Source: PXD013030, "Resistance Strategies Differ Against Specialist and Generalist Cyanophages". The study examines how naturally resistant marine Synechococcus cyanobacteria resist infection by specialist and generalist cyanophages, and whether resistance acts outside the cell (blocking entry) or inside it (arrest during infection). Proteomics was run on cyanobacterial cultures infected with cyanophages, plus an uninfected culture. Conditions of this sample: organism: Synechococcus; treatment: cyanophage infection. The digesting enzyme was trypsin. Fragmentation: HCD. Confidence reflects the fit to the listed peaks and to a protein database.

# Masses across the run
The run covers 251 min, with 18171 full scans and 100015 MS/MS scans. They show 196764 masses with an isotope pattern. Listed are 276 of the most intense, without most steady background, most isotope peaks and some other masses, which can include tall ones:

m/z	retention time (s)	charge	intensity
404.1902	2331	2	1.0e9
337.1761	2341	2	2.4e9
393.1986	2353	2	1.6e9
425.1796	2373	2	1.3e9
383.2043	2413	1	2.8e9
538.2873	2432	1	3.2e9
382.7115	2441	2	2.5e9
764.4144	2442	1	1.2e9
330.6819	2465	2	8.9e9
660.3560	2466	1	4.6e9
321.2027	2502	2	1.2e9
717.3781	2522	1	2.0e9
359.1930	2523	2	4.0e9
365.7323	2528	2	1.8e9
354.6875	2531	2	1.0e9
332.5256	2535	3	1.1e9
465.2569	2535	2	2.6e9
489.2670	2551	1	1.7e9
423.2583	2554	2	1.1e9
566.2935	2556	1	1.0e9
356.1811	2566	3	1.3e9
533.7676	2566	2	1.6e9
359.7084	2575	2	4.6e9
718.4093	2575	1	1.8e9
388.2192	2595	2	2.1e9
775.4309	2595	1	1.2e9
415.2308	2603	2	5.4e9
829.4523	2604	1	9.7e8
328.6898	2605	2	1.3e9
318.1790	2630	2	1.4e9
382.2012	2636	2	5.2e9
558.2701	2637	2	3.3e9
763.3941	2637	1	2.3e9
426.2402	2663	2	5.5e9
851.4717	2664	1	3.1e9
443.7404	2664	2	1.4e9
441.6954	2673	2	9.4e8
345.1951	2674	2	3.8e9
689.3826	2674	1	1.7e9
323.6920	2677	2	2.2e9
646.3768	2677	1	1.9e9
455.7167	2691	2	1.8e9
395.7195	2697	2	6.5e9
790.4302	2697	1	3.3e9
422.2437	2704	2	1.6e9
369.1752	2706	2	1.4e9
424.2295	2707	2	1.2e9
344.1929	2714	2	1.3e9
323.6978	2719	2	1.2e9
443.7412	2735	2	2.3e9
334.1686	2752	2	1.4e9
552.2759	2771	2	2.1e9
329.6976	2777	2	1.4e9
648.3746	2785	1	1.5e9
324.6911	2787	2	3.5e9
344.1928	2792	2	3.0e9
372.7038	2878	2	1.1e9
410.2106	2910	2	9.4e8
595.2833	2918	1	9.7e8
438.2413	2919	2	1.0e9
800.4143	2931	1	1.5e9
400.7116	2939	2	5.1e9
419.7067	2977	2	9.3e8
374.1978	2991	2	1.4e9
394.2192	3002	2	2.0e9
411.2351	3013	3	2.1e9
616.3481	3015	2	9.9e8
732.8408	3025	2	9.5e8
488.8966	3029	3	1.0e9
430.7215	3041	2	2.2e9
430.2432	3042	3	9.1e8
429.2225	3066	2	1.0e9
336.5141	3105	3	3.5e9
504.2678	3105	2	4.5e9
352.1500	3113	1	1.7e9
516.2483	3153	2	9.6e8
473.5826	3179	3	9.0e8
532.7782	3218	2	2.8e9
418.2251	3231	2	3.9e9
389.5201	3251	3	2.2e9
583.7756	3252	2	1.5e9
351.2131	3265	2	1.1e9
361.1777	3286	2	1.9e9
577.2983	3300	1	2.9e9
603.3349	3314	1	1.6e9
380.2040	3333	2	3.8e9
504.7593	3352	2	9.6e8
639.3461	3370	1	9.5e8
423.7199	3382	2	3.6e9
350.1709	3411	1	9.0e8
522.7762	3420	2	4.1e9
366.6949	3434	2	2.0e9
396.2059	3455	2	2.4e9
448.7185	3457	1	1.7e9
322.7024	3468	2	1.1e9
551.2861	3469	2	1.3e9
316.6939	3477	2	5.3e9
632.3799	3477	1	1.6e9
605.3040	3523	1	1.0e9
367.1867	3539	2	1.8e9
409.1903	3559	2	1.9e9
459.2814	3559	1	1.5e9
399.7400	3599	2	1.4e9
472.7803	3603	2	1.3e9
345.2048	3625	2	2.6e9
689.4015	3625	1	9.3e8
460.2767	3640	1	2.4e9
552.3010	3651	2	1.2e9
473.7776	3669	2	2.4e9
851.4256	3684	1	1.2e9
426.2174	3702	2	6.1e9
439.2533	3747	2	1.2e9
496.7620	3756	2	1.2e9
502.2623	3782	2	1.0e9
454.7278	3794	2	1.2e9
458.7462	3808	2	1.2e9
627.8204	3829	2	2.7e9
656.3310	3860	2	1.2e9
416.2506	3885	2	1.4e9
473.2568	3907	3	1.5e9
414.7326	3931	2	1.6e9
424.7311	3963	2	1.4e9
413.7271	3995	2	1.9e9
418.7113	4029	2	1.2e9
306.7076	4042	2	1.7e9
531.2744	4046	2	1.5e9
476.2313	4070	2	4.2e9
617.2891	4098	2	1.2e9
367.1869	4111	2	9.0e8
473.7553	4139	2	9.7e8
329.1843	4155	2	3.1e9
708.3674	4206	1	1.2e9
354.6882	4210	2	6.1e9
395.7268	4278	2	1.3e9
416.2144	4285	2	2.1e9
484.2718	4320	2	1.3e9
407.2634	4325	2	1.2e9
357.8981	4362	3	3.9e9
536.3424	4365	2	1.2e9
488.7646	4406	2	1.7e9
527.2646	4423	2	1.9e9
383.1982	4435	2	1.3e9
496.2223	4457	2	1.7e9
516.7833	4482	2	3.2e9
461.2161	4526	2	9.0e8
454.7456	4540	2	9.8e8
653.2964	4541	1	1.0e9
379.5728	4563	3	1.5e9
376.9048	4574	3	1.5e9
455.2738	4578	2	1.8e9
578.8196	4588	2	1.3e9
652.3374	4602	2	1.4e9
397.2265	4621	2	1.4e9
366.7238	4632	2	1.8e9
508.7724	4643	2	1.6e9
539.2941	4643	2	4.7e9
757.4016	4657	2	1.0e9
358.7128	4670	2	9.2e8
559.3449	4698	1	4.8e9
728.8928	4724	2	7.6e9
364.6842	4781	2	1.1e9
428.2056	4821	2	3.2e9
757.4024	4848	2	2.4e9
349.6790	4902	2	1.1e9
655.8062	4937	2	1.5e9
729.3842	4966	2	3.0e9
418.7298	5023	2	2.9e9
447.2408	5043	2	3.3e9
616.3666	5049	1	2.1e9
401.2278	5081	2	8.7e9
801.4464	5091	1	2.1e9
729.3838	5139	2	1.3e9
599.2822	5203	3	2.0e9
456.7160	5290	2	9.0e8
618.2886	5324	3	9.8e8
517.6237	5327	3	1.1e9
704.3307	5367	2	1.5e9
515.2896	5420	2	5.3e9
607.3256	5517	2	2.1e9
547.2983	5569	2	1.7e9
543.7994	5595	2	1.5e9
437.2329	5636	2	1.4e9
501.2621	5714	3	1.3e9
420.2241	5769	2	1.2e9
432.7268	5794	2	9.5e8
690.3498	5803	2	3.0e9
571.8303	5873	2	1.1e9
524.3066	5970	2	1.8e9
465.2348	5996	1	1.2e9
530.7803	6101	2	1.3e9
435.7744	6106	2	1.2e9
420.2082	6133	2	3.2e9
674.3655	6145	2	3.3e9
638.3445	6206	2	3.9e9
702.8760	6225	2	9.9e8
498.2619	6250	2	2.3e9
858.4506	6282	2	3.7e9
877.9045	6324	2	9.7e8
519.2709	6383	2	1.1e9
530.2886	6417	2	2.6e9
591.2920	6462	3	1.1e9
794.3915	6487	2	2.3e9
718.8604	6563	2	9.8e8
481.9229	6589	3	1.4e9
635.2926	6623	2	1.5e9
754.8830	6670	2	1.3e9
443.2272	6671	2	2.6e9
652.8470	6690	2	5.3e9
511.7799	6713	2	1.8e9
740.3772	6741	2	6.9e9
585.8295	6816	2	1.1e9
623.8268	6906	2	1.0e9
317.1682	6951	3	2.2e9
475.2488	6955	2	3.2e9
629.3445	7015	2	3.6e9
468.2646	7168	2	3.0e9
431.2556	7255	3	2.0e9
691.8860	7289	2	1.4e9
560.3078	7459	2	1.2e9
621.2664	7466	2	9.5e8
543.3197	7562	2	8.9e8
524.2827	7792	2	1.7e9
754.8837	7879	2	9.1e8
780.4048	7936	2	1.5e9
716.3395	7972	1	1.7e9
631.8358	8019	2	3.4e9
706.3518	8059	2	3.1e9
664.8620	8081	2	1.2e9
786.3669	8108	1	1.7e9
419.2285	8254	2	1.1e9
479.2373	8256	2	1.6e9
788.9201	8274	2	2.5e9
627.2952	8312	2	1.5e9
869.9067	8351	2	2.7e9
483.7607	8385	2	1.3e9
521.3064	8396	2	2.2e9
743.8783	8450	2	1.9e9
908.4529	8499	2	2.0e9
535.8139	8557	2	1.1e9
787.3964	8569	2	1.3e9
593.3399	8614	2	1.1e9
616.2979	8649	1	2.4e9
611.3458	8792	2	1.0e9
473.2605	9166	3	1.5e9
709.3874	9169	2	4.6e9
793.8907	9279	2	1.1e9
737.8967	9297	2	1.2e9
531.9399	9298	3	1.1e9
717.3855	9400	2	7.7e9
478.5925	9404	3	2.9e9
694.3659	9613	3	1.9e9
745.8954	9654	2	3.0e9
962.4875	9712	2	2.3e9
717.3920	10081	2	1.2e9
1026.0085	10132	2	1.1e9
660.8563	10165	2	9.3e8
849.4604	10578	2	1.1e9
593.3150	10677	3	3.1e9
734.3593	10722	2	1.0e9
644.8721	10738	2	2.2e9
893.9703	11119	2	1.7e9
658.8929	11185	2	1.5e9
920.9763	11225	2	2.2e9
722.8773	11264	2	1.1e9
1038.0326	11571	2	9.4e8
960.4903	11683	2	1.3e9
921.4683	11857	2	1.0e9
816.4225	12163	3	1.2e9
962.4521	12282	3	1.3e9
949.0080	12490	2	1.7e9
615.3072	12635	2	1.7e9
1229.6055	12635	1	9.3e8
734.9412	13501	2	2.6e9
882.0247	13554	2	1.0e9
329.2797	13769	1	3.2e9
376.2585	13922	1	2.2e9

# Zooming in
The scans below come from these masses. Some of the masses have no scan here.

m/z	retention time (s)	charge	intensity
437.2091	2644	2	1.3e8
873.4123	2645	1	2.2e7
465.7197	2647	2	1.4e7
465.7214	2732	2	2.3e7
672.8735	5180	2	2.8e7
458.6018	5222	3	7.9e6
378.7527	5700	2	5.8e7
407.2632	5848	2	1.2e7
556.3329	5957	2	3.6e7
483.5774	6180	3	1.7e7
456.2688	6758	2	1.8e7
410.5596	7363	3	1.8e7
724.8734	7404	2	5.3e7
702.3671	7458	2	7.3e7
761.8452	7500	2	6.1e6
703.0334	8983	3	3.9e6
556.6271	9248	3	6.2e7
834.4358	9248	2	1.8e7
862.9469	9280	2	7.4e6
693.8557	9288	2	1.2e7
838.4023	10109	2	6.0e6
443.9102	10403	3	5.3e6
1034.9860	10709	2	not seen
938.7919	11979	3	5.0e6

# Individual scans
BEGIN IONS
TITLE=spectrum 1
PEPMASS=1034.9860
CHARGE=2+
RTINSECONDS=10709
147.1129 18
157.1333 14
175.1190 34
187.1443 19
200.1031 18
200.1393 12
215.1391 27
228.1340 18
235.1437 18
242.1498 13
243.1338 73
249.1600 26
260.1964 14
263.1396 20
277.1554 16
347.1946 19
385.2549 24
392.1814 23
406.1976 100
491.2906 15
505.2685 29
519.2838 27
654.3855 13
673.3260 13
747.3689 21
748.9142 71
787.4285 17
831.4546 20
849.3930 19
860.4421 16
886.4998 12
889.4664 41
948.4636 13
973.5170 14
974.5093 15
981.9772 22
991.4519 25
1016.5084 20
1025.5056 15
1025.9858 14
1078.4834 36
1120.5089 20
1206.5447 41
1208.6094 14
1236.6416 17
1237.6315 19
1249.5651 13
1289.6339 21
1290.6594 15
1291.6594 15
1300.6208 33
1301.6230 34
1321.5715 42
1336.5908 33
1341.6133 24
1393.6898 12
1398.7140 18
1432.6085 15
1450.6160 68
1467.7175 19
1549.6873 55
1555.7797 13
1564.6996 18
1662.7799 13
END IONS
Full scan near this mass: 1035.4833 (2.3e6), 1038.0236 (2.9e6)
Fragment annotation: 175.1190 is y1 | 235.1437 is a2 | 263.1396 is b2 | 392.1814 is b3 | 505.2685 is b4 | 849.3930 is y7 | 948.4636 is y8 | 1025.9858 is precursor-H2O²⁺ | 1120.5089 is y10 | 1249.5651 is y11 | 1336.5908 is y12 | 1564.6996 is y14
Ranking:
  YVEIDLSEGDVSLETEDR: 99%

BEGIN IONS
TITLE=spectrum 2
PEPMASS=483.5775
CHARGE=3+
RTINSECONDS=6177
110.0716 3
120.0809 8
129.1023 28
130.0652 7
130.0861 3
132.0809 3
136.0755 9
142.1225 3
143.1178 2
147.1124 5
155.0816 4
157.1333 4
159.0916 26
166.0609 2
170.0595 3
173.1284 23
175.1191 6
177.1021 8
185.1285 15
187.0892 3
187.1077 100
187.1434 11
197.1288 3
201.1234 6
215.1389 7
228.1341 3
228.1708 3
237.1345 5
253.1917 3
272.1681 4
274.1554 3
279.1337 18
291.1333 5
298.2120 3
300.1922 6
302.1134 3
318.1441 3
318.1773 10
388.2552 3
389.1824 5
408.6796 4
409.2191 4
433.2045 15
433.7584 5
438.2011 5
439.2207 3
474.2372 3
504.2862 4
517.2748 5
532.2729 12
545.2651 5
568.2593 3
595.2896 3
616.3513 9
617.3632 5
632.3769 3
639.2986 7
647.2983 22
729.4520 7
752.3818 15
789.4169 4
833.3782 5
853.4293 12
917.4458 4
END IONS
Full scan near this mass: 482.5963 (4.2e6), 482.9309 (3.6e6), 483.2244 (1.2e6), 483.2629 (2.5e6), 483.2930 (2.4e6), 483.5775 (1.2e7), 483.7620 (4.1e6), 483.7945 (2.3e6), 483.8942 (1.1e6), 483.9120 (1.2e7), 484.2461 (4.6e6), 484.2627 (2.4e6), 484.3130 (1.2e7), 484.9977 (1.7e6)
Fragment annotation: 129.1023 is y1-H2O | 130.0861 is y1-NH3 | 136.0755 is imm. Y | 147.1124 is y1 | 159.0916 is imm. W | 228.1708 is b2 | 318.1441 is internal GPY | 318.1773 is y3 | 389.1824 is internal GPYA | 408.6796 is y7-NH3²⁺ | 433.2045 is y4 | 532.2729 is y5 | 616.3513 is b6 | 647.2983 is y6 | 833.3782 is y7 | 917.4458 is b8
Ranking:
  VKGPYAWDVDGNK: 99%

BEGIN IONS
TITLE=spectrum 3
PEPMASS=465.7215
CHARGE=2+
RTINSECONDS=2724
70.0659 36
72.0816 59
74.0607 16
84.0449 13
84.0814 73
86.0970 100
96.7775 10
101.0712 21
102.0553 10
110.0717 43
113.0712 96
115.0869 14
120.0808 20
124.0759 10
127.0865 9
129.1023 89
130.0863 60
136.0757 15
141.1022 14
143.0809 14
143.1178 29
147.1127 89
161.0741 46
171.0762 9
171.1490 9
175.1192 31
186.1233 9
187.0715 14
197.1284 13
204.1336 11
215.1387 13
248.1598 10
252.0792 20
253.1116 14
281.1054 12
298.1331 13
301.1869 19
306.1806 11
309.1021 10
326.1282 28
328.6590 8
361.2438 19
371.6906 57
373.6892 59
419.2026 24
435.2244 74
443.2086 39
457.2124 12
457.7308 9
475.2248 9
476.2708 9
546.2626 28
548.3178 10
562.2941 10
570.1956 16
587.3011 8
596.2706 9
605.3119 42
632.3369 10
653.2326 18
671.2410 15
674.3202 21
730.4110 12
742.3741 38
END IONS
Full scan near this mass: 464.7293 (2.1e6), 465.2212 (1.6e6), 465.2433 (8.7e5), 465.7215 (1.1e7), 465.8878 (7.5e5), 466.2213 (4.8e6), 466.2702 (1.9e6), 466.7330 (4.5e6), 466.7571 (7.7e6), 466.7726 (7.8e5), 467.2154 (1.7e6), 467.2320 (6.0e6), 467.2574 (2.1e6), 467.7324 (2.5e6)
Fragment annotation: 74.0607 is imm. T | 84.0449 is imm. E-H2O | 84.0814 is imm. K-NH3 | 86.0970 is imm. L/I | 102.0553 is imm. E | 110.0717 is imm. H | 129.1023 is y1-H2O | 130.0863 is y1-NH3 | 147.1127 is y1 | 161.0741 is a1 | 298.1331 is a2 | 326.1282 is b2 | 361.2438 is y3 | 371.6906 is y6²⁺ | 457.2124 is precursor-NH3²⁺ | 476.2708 is y4 | 570.1956 is b4 | 587.3011 is y5-H2O | 605.3119 is y5 | 653.2326 is b5-H2O | 671.2410 is b5 | 742.3741 is y6
Ranking:
  (cam)-MHEDTLK: 80%
  M(cam)HEDTLK: 5%
The site of the modification is ambiguous.

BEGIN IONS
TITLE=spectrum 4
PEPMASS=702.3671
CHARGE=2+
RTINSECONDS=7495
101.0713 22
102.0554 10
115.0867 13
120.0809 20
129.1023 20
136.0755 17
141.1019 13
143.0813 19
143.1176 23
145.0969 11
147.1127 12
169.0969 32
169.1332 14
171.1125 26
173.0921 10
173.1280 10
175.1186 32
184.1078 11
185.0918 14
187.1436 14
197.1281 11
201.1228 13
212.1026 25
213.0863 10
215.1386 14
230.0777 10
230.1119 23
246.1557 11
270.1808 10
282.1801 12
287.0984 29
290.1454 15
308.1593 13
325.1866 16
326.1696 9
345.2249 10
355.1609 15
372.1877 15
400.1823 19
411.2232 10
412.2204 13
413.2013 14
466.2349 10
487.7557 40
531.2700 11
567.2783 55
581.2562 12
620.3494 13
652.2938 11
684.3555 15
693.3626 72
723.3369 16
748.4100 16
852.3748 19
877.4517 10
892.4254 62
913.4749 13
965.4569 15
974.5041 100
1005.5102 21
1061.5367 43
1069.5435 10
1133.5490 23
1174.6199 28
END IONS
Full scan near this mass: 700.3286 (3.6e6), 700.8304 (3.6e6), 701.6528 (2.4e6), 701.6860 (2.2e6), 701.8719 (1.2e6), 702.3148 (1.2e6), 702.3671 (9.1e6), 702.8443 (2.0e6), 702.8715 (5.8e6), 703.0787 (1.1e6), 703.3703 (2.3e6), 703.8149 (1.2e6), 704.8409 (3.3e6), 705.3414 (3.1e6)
Fragment annotation: 101.0713 is a1 | 102.0554 is imm. E | 120.0809 is imm. F | 143.1176 is internal VA-CO | 171.1125 is internal VA | 173.1280 is internal LS-CO | 175.1186 is y1 | 185.0918 is internal SP | 187.1436 is internal TL-CO | 197.1281 is internal TL-H2O | 201.1228 is internal LS | 212.1026 is b2-H2O | 213.0863 is b2-NH3 | 215.1386 is internal TL | 230.1119 is b2 | 246.1557 is y2 | 325.1866 is b3-H2O | 326.1696 is b3-NH3 | 345.2249 is y3 | 355.1609 is internal PEQ | 412.2204 is b4-H2O | 413.2013 is b4-NH3 | 487.7557 is y8²⁺ | 531.2700 is y9²⁺ | 620.3494 is y5 | 693.3626 is precursor-H2O²⁺ | 748.4100 is y6 | 877.4517 is y7 | 974.5041 is y8 | 1061.5367 is y9 | 1174.6199 is y10
Ranking:
  QTLSPEQFQVAR: 99%

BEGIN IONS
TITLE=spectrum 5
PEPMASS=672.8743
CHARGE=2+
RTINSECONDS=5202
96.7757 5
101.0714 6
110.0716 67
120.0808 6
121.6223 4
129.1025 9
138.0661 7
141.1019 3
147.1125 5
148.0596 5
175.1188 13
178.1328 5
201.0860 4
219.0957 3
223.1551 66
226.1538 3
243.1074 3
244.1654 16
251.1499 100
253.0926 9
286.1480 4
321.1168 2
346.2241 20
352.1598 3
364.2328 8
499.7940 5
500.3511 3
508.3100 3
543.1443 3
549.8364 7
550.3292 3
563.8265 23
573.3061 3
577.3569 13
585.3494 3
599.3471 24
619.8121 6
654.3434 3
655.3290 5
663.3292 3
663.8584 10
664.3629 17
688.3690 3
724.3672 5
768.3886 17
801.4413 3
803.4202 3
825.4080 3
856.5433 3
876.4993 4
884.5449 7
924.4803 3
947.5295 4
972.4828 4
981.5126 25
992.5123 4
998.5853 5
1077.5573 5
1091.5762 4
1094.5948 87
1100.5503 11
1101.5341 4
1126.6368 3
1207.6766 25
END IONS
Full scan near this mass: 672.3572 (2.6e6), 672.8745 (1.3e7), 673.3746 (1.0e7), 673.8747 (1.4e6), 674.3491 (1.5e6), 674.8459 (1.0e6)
Fragment annotation: 101.0714 is imm. Q | 110.0716 is imm. H | 148.0596 is y1 | 201.0860 is y2-H2O | 219.0957 is y2 | 223.1551 is a2 | 243.1074 is internal NQ | 251.1499 is b2 | 346.2241 is b3-H2O | 364.2328 is b3 | 499.7940 is b9²⁺ | 563.8265 is b10²⁺ | 577.3569 is b5 | 599.3471 is b11²⁺ | 663.8584 is precursor-H2O²⁺ | 664.3629 is precursor-NH3²⁺ | 768.3886 is y7 | 884.5449 is b8 | 924.4803 is y8 | 981.5126 is y9 | 998.5853 is b9 | 1077.5573 is y10-NH3 | 1094.5948 is y10 | 1126.6368 is b10 | 1207.6766 is y11
Ranking:
  HLLGRPPINQAE: 99%

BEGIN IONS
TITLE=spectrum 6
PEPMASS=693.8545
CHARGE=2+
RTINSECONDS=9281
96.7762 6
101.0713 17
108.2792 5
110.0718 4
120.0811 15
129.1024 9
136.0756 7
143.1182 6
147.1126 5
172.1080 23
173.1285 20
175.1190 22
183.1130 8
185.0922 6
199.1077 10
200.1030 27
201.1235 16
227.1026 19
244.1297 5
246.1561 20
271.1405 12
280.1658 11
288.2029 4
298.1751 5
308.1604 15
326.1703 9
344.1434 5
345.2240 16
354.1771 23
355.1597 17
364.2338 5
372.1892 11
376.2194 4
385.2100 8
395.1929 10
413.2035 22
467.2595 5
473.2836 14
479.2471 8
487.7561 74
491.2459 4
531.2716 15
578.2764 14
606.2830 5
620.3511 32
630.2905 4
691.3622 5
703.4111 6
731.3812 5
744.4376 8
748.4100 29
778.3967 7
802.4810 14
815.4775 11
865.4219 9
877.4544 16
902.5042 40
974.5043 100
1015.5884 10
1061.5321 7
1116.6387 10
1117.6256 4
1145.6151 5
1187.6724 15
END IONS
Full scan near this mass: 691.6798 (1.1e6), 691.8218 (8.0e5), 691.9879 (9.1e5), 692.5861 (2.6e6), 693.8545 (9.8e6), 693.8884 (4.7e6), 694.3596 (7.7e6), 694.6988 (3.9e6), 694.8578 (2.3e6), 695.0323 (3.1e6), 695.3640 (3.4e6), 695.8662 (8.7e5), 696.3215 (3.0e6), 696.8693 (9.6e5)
Compared with scan 4, the neutral mass is about 17.03 Da lighter. The peaks in common include scan 4's y3, y5, y6, y7, y8, y8²⁺, y9 and y9²⁺.
Fragment annotation: 101.0713 is imm. Q | 120.0811 is imm. F | 173.1285 is internal LS-CO | 175.1190 is y1 | 183.1130 is internal LS-H2O | 185.0922 is a2 | 199.1077 is internal PE-CO | 201.1235 is internal LS | 227.1026 is internal PE | 246.1561 is y2 | 298.1751 is a3 | 308.1604 is b3-H2O | 326.1703 is b3 | 345.2240 is y3 | 355.1597 is internal PEQ | 385.2100 is a4 | 395.1929 is b4-H2O | 413.2035 is b4 | 473.2836 is y4 | 479.2471 is y8-NH3²⁺ | 487.7561 is y8²⁺ | 531.2716 is y9²⁺ | 620.3511 is y5 | 630.2905 is internal PEQFQ | 731.3812 is y6-NH3 | 748.4100 is y6 | 877.4544 is y7 | 974.5043 is y8 | 1061.5321 is y9
Ranking:
  (pyro)-QTLSPEQFQVAR: 99%
Probable second peptide in the scan: LLHPELVIDDASSLSDTQK, charge 3, m/z 694.37; its peaks: 147.1126 is y1 | 364.2338 is b3 | 376.2194 is y3 | 491.2459 is y4 | 578.2764 is y5 | 691.3622 is y6 | 703.4111 is b6 | 778.3967 is y7 | 802.4810 is b7 | 865.4219 is y8 | 1145.6151 is b10

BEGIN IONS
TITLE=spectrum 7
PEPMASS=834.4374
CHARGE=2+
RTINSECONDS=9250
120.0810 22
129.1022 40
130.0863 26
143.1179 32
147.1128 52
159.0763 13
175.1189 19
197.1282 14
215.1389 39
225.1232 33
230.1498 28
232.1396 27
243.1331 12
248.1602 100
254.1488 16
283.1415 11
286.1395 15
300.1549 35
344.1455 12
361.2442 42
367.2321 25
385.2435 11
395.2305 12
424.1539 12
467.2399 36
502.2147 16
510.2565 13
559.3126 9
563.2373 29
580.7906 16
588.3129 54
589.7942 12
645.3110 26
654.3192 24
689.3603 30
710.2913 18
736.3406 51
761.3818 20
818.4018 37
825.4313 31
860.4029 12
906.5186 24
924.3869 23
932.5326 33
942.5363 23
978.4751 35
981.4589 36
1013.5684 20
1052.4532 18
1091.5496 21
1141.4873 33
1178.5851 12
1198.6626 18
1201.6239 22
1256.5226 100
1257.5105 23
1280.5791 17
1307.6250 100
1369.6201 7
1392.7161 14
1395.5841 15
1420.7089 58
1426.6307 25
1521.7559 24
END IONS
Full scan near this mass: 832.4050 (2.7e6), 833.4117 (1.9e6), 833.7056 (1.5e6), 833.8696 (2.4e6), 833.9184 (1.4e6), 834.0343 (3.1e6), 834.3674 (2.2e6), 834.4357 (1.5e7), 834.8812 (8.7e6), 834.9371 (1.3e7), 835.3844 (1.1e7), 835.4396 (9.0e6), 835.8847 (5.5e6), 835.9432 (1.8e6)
Fragment annotation: 120.0810 is imm. F | 129.1022 is y1-H2O | 130.0863 is y1-NH3 | 147.1128 is y1 | 197.1282 is internal IT-H2O | 215.1389 is internal IT | 225.1232 is internal IE-H2O | 230.1498 is y2-H2O | 243.1331 is internal IE | 248.1602 is y2 | 283.1415 is a2 | 286.1395 is internal GDI | 361.2442 is y3 | 467.2399 is b3 | 559.3126 is y5-H2O | 580.7906 is b10-H2O²⁺ | 589.7942 is b10²⁺ | 645.3110 is b11-H2O²⁺ | 654.3192 is b11²⁺ | 736.3406 is b6 | 761.3818 is b13²⁺ | 825.4313 is precursor-H2O²⁺ | 932.5326 is y8 | 978.4751 is b8 | 1091.5496 is b9 | 1178.5851 is b10 | 1201.6239 is y11 | 1307.6250 is b11 | 1392.7161 is a12 | 1420.7089 is b12 | 1521.7559 is b13
Ranking:
  YFRPGDIELSEITK: 99%

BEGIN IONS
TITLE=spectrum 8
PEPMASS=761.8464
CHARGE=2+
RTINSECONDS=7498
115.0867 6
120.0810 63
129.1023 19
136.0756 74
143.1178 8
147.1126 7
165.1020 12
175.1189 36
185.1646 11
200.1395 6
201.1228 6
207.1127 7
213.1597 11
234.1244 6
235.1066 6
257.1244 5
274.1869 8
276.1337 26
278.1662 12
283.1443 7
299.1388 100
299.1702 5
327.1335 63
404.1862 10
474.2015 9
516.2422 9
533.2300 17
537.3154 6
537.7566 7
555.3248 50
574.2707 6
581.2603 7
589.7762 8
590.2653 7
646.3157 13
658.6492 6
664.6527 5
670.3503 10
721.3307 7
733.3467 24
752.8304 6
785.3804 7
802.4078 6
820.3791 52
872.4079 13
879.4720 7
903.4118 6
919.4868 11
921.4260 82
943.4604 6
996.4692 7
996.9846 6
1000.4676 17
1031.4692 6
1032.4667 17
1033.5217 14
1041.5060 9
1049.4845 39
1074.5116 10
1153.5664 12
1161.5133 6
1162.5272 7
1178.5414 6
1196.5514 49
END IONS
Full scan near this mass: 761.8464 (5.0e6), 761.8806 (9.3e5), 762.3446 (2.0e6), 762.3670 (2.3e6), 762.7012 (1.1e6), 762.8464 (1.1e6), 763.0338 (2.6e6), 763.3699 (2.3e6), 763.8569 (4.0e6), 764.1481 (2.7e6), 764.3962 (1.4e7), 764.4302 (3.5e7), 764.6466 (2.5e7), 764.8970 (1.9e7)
Fragment annotation: 120.0810 is imm. F | 136.0756 is imm. Y | 175.1189 is y1 | 201.1228 is internal SI | 276.1337 is internal FQ | 299.1388 is a2 | 327.1335 is b2 | 404.1862 is y3 | 474.2015 is b3 | 516.2422 is y9-H2O²⁺ | 533.2300 is y4 | 589.7762 is y10-H2O²⁺ | 590.2653 is y10-NH3²⁺ | 646.3157 is y5 | 733.3467 is y6 | 752.8304 is precursor-H2O²⁺ | 820.3791 is y7 | 903.4118 is y8-H2O | 921.4260 is y8 | 1031.4692 is y9-H2O | 1032.4667 is y9-NH3 | 1049.4845 is y9 | 1178.5414 is y10-H2O | 1196.5514 is y10
Ranking:
  YYFQTSSIENDR: 99%

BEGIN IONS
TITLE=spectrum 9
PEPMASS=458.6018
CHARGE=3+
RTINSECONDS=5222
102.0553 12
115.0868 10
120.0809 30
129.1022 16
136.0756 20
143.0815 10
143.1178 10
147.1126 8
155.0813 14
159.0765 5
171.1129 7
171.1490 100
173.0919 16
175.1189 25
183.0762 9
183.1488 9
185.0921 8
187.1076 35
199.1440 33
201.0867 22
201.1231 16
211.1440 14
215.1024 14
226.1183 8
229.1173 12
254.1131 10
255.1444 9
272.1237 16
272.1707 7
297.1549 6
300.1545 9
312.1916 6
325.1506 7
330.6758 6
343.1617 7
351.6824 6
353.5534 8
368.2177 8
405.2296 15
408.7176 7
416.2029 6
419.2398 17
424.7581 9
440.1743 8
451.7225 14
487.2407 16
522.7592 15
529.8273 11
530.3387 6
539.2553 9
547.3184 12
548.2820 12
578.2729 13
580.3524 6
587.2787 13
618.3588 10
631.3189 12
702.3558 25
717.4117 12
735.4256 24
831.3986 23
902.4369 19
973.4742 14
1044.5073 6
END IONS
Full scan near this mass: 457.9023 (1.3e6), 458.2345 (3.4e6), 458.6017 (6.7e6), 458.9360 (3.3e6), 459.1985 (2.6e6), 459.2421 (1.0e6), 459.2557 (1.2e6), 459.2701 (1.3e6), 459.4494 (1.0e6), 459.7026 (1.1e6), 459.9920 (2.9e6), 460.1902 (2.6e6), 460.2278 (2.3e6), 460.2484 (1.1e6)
Fragment annotation: 175.1189 is y1 | 187.1076 is a2 | 215.1024 is b2 | 255.1444 is y2-NH3 | 272.1707 is y2 | 353.5534 is y9³⁺ | 368.2177 is y6²⁺ | 424.7581 is y7²⁺ | 529.8273 is y9²⁺ | 580.3524 is y10²⁺ | 717.4117 is y6-H2O | 735.4256 is y6
Ranking:
  DVTPLLPTHKPR: 99%

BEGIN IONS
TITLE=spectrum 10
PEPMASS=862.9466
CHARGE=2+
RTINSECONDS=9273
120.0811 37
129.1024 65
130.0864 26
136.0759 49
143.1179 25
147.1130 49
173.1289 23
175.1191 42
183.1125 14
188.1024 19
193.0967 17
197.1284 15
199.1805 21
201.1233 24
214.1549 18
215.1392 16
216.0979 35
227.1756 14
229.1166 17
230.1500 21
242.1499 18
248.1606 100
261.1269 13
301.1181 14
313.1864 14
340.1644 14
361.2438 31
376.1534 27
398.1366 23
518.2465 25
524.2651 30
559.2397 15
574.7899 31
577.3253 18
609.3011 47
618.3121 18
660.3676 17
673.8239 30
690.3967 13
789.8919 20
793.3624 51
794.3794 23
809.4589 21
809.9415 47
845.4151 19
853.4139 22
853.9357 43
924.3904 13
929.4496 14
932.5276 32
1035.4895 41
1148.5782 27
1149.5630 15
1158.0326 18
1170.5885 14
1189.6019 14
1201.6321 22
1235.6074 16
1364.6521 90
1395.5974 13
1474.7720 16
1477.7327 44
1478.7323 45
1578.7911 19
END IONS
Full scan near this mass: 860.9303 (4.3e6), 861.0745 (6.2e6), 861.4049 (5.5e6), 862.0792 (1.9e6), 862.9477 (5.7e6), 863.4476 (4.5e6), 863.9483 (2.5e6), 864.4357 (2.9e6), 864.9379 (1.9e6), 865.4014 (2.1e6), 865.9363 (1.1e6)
Compared with scan 7, the neutral mass is about 57.02 Da heavier. Shared peaks include that scan's y1, y2, y3, y8 and y11. Moved by the same mass: that scan's b3 to 524.2651, b6 to 793.3624, b8 to 1035.4895, b9 to 1148.5782, b10 to 1235.6074.
Fragment annotation: 120.0811 is imm. F | 129.1024 is y1-H2O | 130.0864 is y1-NH3 | 136.0759 is imm. Y | 147.1130 is y1 | 173.1289 is internal LS-CO | 183.1125 is internal LS-H2O | 193.0967 is a1 | 197.1284 is internal IT-H2O | 201.1233 is internal LS | 215.1392 is internal IT | 229.1166 is internal DI | 230.1500 is y2-H2O | 248.1606 is y2 | 340.1644 is a2 | 361.2438 is y3 | 518.2465 is b8²⁺ | 524.2651 is b3 | 574.7899 is b9²⁺ | 577.3253 is y5 | 609.3011 is b10-H2O²⁺ | 618.3121 is b10²⁺ | 673.8239 is b11-H2O²⁺ | 690.3967 is y6 | 789.8919 is b13²⁺ | 793.3624 is b6 | 853.9357 is precursor-H2O²⁺ | 932.5276 is y8 | 1035.4895 is b8 | 1148.5782 is b9 | 1201.6321 is y11 | 1235.6074 is b10 | 1364.6521 is b11 | 1477.7327 is b12 | 1478.7323 is b12+i | 1578.7911 is b13
Ranking:
  (cam)-YFRPGDIELSEITK: 55%

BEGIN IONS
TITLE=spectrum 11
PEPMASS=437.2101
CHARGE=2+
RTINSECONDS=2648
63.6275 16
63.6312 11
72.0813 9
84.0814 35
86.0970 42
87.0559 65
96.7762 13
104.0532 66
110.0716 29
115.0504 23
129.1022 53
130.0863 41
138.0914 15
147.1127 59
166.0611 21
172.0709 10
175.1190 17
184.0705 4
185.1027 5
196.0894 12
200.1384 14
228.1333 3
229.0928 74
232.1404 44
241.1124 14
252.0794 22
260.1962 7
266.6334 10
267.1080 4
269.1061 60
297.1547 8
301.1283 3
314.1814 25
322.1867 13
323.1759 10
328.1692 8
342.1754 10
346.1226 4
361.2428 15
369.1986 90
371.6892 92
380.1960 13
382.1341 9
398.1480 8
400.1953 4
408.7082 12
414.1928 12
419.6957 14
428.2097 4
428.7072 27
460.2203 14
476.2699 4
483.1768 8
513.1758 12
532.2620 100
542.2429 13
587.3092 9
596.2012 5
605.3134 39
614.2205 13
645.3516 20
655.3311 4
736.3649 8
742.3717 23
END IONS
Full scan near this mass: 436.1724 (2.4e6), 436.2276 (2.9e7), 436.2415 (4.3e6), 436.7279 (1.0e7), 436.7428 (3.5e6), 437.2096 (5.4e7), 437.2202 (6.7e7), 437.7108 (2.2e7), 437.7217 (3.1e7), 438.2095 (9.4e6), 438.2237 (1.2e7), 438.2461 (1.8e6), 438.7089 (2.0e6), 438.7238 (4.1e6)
Fragment annotation: 84.0814 is imm. K-NH3 | 86.0970 is imm. L/I | 104.0532 is imm. M | 110.0716 is imm. H | 129.1022 is y1-H2O | 130.0863 is y1-NH3 | 147.1127 is y1 | 241.1124 is a2 | 260.1962 is y2 | 269.1061 is b2 | 346.1226 is internal EDT | 361.2428 is y3 | 371.6892 is y6²⁺ | 382.1341 is internal HED | 398.1480 is b3 | 476.2699 is y4 | 513.1758 is b4 | 605.3134 is y5 | 614.2205 is b5 | 742.3717 is y6
Ranking:
  MHEDTLK: 99%
Probable second peptide in the scan: GGNLYHGR, charge 2, m/z 437.22; its peaks: 115.0504 is b2 | 175.1190 is y1 | 229.0928 is b3 | 232.1404 is y2 | 342.1754 is b4 | 369.1986 is y3 | 532.2620 is y4

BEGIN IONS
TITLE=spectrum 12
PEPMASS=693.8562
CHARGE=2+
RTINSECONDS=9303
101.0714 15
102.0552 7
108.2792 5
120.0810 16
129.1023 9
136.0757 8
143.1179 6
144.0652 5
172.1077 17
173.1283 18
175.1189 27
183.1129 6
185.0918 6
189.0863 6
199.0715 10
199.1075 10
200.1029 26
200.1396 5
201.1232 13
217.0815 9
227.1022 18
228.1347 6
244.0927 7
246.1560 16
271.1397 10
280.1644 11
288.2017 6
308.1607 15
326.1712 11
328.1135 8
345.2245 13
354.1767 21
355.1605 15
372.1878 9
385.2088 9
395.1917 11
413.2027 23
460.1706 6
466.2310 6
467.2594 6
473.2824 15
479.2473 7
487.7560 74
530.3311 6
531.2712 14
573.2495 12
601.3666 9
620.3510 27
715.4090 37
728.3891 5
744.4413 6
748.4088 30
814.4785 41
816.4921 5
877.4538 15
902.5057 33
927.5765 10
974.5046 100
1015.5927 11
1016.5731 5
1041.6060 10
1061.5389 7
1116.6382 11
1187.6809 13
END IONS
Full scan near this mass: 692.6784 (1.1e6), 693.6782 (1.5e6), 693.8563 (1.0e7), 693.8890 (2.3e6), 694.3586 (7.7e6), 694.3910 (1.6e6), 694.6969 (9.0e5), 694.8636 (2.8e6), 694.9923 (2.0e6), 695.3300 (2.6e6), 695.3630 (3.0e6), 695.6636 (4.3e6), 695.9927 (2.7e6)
Same precursor as scan 6 and at about the same time. The peaks in common include that scan's y4, y5, y6, y7, y8, y8²⁺, y9 and y9²⁺.
Fragment annotation: 101.0714 is imm. Q | 102.0552 is imm. E | 120.0810 is imm. F | 173.1283 is internal LS-CO | 175.1189 is y1 | 183.1129 is internal LS-H2O | 185.0918 is a2 | 199.1075 is internal PE-CO | 200.1396 is internal QV-CO | 201.1232 is internal LS | 227.1022 is internal PE | 228.1347 is internal QV | 246.1560 is y2 | 308.1607 is b3-H2O | 326.1712 is b3 | 345.2245 is y3 | 355.1605 is internal PEQ | 385.2088 is a4 | 395.1917 is b4-H2O | 413.2027 is b4 | 473.2824 is y4 | 479.2473 is y8-NH3²⁺ | 487.7560 is y8²⁺ | 531.2712 is y9²⁺ | 620.3510 is y5 | 748.4088 is y6 | 877.4538 is y7 | 974.5046 is y8 | 1061.5389 is y9
Ranking:
  (pyro)-QTLSPEQFQVAR: 99%

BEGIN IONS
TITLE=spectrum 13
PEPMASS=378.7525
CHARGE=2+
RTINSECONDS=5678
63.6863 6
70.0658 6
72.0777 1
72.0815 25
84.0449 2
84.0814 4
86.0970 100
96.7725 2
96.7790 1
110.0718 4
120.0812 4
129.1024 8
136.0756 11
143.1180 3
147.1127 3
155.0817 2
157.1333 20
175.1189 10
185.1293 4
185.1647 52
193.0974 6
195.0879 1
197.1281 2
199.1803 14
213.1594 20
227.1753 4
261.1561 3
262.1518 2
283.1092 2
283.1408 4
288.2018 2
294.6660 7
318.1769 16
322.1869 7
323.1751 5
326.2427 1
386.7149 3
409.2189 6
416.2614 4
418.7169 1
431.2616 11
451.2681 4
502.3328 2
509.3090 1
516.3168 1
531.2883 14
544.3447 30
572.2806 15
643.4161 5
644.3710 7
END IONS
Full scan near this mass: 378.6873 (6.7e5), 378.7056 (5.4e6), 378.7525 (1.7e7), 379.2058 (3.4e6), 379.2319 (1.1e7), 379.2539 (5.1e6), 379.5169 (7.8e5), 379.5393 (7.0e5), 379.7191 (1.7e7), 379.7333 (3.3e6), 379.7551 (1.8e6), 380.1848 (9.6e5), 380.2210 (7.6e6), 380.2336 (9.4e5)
Fragment annotation: 72.0815 is imm. V | 84.0814 is imm. K-NH3 | 86.0970 is imm. L/I | 129.1024 is y1-H2O | 147.1127 is y1 | 185.1647 is a2 | 199.1803 is internal LI-CO | 213.1594 is b2 | 227.1753 is internal LI | 261.1561 is y2 | 318.1769 is y3 | 326.2427 is b3 | 431.2616 is y4 | 544.3447 is y5 | 643.4161 is y6
Ranking:
  LVLIGNK: 98%

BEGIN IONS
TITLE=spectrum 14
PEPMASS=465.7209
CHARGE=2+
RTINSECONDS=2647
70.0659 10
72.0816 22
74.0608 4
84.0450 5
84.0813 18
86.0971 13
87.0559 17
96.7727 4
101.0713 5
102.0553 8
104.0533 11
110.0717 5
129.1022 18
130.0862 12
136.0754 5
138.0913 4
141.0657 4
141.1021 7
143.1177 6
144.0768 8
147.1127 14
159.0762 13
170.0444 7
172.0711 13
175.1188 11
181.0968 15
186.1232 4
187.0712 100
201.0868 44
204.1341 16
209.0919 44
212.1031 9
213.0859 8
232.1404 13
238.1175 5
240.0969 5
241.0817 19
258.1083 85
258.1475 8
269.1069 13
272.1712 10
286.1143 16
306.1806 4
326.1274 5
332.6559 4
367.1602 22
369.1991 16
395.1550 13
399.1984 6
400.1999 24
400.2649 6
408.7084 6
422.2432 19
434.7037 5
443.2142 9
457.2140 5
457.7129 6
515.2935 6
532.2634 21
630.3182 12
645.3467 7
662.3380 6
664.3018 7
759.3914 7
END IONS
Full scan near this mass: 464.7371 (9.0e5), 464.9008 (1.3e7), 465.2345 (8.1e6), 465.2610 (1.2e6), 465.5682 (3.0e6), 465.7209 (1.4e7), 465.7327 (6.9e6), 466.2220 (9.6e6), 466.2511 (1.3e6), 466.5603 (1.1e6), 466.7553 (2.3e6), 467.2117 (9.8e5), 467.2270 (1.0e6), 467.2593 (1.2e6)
Fragment annotation: none made
Ranking: unidentified

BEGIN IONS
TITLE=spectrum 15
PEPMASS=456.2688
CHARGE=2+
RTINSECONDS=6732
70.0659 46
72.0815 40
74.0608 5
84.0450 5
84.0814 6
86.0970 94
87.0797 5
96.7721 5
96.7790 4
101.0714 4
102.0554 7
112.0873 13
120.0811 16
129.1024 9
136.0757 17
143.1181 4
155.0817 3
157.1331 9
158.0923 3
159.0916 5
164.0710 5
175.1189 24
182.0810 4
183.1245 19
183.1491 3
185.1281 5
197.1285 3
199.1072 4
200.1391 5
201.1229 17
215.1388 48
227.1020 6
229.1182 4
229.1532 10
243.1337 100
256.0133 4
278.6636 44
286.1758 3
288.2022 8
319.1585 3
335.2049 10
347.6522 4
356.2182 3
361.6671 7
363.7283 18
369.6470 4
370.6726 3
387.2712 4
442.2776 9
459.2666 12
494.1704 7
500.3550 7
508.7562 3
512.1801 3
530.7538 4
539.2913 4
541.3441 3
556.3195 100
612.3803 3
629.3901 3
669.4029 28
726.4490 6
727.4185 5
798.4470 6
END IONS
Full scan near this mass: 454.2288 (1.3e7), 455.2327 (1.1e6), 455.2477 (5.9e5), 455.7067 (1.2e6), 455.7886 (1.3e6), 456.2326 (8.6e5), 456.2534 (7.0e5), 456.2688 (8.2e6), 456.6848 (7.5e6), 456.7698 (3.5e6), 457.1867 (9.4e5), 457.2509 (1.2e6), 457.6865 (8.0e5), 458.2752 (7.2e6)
Fragment annotation: 70.0659 is imm. P | 72.0815 is imm. V | 84.0450 is imm. E-H2O | 86.0970 is imm. L/I | 101.0714 is imm. Q | 102.0554 is imm. E | 112.0873 is imm. R-NH3 | 155.0817 is internal PG | 158.0923 is y1-NH3 | 175.1189 is y1 | 215.1388 is a2 | 243.1337 is b2 | 278.6636 is y5²⁺ | 335.2049 is y6²⁺ | 356.2182 is b3 | 459.2666 is y4 | 539.2913 is y5-NH3 | 556.3195 is y5 | 669.4029 is y6 | 798.4470 is y7
Ranking:
  LELPGVQR: 98%

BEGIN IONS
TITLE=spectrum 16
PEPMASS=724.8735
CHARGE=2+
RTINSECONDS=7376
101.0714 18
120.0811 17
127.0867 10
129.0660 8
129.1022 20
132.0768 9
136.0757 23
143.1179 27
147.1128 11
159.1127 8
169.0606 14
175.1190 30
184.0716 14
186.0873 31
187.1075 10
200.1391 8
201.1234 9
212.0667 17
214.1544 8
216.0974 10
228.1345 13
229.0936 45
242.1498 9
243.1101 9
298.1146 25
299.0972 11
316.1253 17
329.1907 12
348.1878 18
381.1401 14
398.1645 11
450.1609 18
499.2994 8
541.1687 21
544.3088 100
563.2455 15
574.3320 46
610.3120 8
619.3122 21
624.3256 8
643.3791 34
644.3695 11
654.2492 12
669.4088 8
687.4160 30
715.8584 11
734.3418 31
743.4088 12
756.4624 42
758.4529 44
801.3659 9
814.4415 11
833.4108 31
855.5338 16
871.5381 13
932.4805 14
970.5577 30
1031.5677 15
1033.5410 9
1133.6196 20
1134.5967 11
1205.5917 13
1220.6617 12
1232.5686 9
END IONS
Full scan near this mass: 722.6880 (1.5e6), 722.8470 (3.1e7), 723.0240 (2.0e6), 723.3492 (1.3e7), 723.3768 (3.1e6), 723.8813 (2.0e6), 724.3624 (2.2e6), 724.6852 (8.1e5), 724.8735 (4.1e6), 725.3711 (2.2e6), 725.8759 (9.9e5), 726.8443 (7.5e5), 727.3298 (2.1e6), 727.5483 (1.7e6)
Fragment annotation: 129.1022 is y1-H2O | 136.0757 is imm. Y | 147.1128 is y1 | 187.1075 is y2-NH3 | 212.0667 is b2-NH3 | 229.0936 is b2 | 298.1146 is b3-H2O | 299.0972 is b3-NH3 | 316.1253 is b3 | 348.1878 is y4 | 544.3088 is y6 | 643.3791 is y7 | 756.4624 is y8 | 855.5338 is y9 | 970.5577 is y10 | 1133.6196 is y11 | 1220.6617 is y12
Ranking:
  NNSYDVIVPVSGGK: 99%

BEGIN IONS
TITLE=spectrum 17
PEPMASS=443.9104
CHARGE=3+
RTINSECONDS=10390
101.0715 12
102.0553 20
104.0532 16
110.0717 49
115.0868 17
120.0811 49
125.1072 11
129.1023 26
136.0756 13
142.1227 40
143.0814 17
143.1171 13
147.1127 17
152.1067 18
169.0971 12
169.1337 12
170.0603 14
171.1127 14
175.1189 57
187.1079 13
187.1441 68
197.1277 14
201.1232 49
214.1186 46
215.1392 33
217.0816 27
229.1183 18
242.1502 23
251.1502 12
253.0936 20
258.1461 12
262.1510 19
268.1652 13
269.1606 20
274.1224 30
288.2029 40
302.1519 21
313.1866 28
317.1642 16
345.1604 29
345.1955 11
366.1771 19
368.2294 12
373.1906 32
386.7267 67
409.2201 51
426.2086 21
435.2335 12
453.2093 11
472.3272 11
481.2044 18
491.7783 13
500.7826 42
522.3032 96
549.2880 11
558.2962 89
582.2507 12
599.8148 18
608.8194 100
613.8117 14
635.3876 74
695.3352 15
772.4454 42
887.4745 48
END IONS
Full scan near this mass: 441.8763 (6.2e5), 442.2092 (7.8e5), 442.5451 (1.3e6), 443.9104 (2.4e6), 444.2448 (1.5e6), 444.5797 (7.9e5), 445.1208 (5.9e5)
Fragment annotation: 110.0717 is imm. H | 120.0811 is imm. F | 175.1189 is y1 | 187.1441 is a2 | 197.1277 is b2-H2O | 201.1232 is internal DI-CO | 215.1392 is b2 | 217.0816 is internal TD | 229.1183 is internal DI | 251.1502 is internal HL | 253.0936 is internal DH | 262.1510 is y2 | 366.1771 is internal IDH | 386.7267 is y6²⁺ | 409.2201 is y3 | 435.2335 is y7-H2O²⁺ | 481.2044 is internal DIDH | 491.7783 is y8-H2O²⁺ | 500.7826 is y8²⁺ | 522.3032 is y4 | 549.2880 is y9-H2O²⁺ | 558.2962 is y9²⁺ | 599.8148 is y10-H2O²⁺ | 608.8194 is y10²⁺ | 635.3876 is y5 | 695.3352 is b6 | 772.4454 is y6 | 887.4745 is y7
Ranking:
  LTDIDHLLFSR: 99%

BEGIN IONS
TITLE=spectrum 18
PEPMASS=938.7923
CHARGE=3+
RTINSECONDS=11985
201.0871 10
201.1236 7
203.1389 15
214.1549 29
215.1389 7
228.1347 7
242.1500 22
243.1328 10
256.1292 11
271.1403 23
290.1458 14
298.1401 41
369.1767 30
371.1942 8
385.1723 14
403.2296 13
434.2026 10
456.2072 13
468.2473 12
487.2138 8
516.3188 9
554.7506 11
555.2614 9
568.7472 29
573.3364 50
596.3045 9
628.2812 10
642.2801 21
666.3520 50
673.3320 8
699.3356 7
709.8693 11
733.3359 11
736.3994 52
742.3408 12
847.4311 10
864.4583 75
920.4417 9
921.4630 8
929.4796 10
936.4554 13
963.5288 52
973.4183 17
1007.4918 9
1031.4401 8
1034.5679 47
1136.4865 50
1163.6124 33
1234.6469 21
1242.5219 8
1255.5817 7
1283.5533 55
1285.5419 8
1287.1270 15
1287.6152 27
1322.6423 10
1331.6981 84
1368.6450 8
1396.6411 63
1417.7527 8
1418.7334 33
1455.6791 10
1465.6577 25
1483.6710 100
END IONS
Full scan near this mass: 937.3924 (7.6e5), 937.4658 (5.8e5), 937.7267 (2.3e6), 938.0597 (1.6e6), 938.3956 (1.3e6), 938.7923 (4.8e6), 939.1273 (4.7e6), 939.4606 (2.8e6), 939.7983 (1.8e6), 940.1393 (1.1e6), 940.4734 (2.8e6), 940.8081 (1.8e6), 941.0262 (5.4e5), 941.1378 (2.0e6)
Fragment annotation: 201.0871 is internal AE | 201.1236 is internal LS | 214.1549 is a2 | 228.1347 is internal VQ | 242.1500 is b2 | 256.1292 is internal SPA | 290.1458 is y2 | 298.1401 is internal PAE | 369.1767 is internal PAEA | 371.1942 is b3 | 385.1723 is internal SPAE | 403.2296 is y3 | 468.2473 is internal PAEAV | 487.2138 is b8²⁺ | 516.3188 is y4 | 568.7472 is b9²⁺ | 573.3364 is y5 | 596.3045 is internal PAEAVQ | 642.2801 is b10²⁺ | 666.3520 is y12²⁺ | 709.8693 is y13²⁺ | 733.3359 is b12-H2O²⁺ | 736.3994 is y6 | 742.3408 is b12²⁺ | 847.4311 is y7-NH3 | 864.4583 is y7 | 963.5288 is y8 | 973.4183 is b8 | 1034.5679 is y9 | 1136.4865 is b9 | 1163.6124 is y10 | 1234.6469 is y11 | 1283.5533 is b10 | 1287.1270 is y22²⁺ | 1322.6423 is y23²⁺ | 1331.6981 is y12 | 1368.6450 is a11 | 1396.6411 is b11 | 1418.7334 is y13 | 1455.6791 is a12 | 1465.6577 is b12-H2O | 1483.6710 is b12
Ranking:
  (cam)-IAEDTDRDYFLSPAEAVQYGLIDR: 65%

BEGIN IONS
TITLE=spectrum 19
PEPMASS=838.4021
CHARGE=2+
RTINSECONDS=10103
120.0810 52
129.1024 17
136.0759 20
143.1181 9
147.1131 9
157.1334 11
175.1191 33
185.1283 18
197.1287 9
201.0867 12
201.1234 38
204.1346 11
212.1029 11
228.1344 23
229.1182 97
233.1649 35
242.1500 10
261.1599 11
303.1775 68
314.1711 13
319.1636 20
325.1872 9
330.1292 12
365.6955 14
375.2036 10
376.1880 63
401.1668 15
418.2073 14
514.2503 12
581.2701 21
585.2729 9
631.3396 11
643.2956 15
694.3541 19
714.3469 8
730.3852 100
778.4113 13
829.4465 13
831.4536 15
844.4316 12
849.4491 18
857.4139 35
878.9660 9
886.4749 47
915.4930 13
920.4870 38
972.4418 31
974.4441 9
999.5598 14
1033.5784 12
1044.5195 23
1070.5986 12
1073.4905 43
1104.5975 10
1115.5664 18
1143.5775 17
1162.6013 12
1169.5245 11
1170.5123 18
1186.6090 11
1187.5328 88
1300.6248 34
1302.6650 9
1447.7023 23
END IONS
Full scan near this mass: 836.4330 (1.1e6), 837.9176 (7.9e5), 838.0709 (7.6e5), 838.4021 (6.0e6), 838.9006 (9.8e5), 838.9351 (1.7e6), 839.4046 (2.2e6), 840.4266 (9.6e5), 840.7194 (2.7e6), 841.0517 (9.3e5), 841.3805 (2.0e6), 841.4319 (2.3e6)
Fragment annotation: 120.0810 is imm. F | 136.0759 is imm. Y | 175.1191 is y1 | 201.1234 is a2 | 228.1344 is internal IN | 229.1182 is b2 | 233.1649 is internal FI-CO | 261.1599 is internal FI | 303.1775 is y2 | 375.2036 is internal FIN | 376.1880 is b3 | 418.2073 is y3 | 581.2701 is y4 | 585.2729 is y9-H2O²⁺ | 694.3541 is y5 | 857.4139 is y6 | 972.4418 is y7 | 1073.4905 is y8 | 1169.5245 is y9-H2O | 1170.5123 is y9-NH3 | 1187.5328 is y9 | 1300.6248 is y10 | 1447.7023 is y11
Ranking:
  VEFINTDYLYDQR: 99%

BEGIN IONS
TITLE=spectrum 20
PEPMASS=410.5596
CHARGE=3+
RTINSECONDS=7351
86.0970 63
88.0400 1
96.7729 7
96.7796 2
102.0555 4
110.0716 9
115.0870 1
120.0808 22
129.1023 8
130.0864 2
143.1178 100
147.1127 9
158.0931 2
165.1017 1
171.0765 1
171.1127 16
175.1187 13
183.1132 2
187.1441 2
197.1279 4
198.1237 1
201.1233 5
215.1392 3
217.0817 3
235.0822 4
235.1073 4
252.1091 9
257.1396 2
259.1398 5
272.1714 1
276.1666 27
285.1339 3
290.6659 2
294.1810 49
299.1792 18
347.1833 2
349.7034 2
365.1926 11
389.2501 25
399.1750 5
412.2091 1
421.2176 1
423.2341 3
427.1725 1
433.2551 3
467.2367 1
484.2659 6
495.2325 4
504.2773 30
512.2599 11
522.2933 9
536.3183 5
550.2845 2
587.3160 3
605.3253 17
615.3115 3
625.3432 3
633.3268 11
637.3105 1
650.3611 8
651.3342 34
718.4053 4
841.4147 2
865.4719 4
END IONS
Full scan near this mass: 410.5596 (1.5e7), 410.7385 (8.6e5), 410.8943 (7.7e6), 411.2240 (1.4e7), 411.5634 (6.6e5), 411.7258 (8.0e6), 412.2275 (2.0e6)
Fragment annotation: 86.0970 is imm. L/I | 88.0400 is imm. D | 110.0716 is imm. H | 120.0808 is imm. F | 158.0931 is y1-NH3 | 175.1187 is y1 | 187.1441 is internal LT-CO | 197.1279 is internal LT-H2O | 215.1392 is internal LT | 217.0817 is internal TD | 252.1091 is internal NH | 257.1396 is internal HF-CO | 259.1398 is y2-NH3 | 276.1666 is y2 | 285.1339 is internal HF | 347.1833 is b3-H2O | 365.1926 is b3 | 389.2501 is y3 | 399.1750 is internal NHF | 412.2091 is b7-H2O²⁺ | 421.2176 is b7²⁺ | 484.2659 is a4 | 495.2325 is b4-NH3 | 504.2773 is y4 | 512.2599 is b4 | 550.2845 is y9-NH3²⁺ | 587.3160 is y5-H2O | 605.3253 is y5 | 625.3432 is b5 | 718.4053 is y6 | 841.4147 is b7 | 865.4719 is y7
Ranking:
  LNHFLTDITR: 99%

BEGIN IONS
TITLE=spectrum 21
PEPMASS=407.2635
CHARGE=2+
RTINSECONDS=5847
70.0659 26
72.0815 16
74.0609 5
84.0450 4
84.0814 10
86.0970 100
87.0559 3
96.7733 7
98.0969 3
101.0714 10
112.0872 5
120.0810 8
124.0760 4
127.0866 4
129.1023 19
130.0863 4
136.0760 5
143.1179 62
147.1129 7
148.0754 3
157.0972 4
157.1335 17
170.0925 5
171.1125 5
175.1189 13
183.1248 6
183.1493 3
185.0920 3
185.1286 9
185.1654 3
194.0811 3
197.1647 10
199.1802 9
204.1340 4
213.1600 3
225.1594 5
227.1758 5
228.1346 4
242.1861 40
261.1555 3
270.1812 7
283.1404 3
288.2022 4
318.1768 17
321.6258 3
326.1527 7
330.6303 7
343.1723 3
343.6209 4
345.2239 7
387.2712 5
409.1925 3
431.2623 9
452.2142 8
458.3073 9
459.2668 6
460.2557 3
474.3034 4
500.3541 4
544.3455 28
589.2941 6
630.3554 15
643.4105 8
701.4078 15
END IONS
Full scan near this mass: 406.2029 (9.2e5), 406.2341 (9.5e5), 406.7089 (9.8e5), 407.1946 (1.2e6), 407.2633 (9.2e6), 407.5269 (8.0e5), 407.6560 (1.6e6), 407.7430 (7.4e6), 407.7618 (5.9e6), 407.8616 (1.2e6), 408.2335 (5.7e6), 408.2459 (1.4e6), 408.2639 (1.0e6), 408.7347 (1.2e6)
Relative to scan 13, this peptide measures about 57.02 Da heavier. The peaks in common include that scan's y1, y2, y3, y4, y5 and y6. Shifted by that mass: that scan's b2 to 270.1812.
Fragment annotation: 72.0815 is imm. V | 84.0814 is imm. K-NH3 | 86.0970 is imm. L/I | 87.0559 is imm. N | 129.1023 is y1-H2O | 130.0863 is y1-NH3 | 143.1179 is a1 | 147.1129 is y1 | 171.1125 is b1 | 185.1654 is internal VL-CO | 199.1802 is internal LI-CO | 213.1600 is internal VL | 227.1758 is internal LI | 242.1861 is a2 | 261.1555 is y2 | 270.1812 is b2 | 318.1768 is y3 | 431.2623 is y4 | 544.3455 is y5 | 643.4105 is y6
Ranking:
  (cam)-LVLIGNK: 85%

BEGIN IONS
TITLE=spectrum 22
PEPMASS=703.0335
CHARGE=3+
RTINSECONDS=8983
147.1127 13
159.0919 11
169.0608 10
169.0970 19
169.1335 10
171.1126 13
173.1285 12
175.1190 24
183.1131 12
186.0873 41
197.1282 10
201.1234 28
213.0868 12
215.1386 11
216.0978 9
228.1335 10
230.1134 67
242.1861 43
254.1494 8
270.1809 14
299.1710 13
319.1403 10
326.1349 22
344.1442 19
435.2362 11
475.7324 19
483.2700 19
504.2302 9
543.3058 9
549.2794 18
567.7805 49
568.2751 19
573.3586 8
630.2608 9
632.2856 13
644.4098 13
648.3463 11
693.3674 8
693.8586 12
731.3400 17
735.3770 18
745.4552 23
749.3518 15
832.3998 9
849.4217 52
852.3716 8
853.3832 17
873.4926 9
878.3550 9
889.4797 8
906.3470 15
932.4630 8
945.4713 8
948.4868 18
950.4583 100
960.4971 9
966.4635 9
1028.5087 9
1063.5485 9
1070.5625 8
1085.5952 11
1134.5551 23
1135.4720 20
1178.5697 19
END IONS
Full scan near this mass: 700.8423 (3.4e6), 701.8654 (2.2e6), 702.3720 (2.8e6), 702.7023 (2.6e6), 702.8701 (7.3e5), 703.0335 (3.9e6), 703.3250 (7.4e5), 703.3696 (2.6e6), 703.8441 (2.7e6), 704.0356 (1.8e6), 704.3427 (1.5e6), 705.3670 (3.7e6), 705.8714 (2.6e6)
Fragment annotation: 175.1190 is y1 | 230.1134 is a2 | 435.2362 is y3 | 549.2794 is y4 | 568.2751 is b5-H2O | 648.3463 is y5 | 731.3400 is b6-H2O | 735.3770 is y6 | 749.3518 is b6 | 832.3998 is y7-NH3 | 849.4217 is y7 | 945.4713 is b8 | 948.4868 is y8 | 1028.5087 is b9-H2O
Ranking:
  (cam)-EAAEKYPVTLVNSVNPYR: 65%
  E(cam)AAEKYPVTLVNSVNPYR: 5%
The site of the modification is ambiguous.

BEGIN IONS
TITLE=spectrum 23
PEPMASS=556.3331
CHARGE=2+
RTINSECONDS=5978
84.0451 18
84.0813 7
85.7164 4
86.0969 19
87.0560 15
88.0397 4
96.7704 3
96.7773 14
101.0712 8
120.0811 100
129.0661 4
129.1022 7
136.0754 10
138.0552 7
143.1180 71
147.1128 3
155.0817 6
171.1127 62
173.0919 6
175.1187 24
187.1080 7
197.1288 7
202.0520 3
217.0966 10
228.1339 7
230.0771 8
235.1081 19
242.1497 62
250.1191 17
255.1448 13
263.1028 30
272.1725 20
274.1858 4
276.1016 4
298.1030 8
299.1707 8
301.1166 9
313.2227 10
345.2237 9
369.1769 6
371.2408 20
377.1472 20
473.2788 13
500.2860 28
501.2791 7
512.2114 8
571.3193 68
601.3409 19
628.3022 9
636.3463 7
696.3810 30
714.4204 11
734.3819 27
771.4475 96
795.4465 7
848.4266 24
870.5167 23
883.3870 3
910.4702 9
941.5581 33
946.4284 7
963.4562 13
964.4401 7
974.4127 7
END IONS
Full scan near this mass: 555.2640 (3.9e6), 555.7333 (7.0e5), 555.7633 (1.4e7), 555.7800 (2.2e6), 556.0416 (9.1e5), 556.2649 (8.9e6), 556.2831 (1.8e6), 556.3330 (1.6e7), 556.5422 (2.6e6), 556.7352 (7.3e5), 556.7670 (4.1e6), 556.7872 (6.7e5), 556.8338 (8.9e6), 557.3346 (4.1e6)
Fragment annotation: 84.0451 is imm. Q-NH3 | 86.0969 is imm. L/I | 101.0712 is imm. Q | 143.1180 is a2 | 171.1127 is b2 | 175.1187 is y1 | 228.1339 is internal AVG | 242.1497 is b3 | 274.1858 is y2 | 299.1707 is internal GLQ | 345.2237 is y3 | 473.2788 is y4 | 601.3409 is y5 | 714.4204 is y6 | 771.4475 is y7 | 870.5167 is y8 | 941.5581 is y9
Ranking:
  AVAVGLQQAVR: 99%

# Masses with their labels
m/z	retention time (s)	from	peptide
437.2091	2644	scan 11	MHEDTLK
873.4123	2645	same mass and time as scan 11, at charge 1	MHEDTLK
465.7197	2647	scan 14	unknown
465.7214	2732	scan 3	(cam)-MHEDTLK (site uncertain)
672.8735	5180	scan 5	HLLGRPPINQAE
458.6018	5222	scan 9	DVTPLLPTHKPR
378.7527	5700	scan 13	LVLIGNK
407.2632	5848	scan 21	(cam)-LVLIGNK
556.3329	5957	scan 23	AVAVGLQQAVR
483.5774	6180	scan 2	VKGPYAWDVDGNK
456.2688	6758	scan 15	LELPGVQR
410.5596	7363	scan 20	LNHFLTDITR
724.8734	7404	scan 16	NNSYDVIVPVSGGK
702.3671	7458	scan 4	QTLSPEQFQVAR
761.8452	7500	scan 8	YYFQTSSIENDR
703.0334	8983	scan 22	(cam)-EAAEKYPVTLVNSVNPYR (uncertain)
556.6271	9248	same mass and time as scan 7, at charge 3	YFRPGDIELSEITK
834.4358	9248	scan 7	YFRPGDIELSEITK
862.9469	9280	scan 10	(cam)-YFRPGDIELSEITK (uncertain)
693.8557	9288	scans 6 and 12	(pyro)-QTLSPEQFQVAR
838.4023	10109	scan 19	VEFINTDYLYDQR
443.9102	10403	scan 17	LTDIDHLLFSR
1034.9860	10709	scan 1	YVEIDLSEGDVSLETEDR
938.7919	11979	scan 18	(cam)-IAEDTDRDYFLSPAEAVQYGLIDR (uncertain)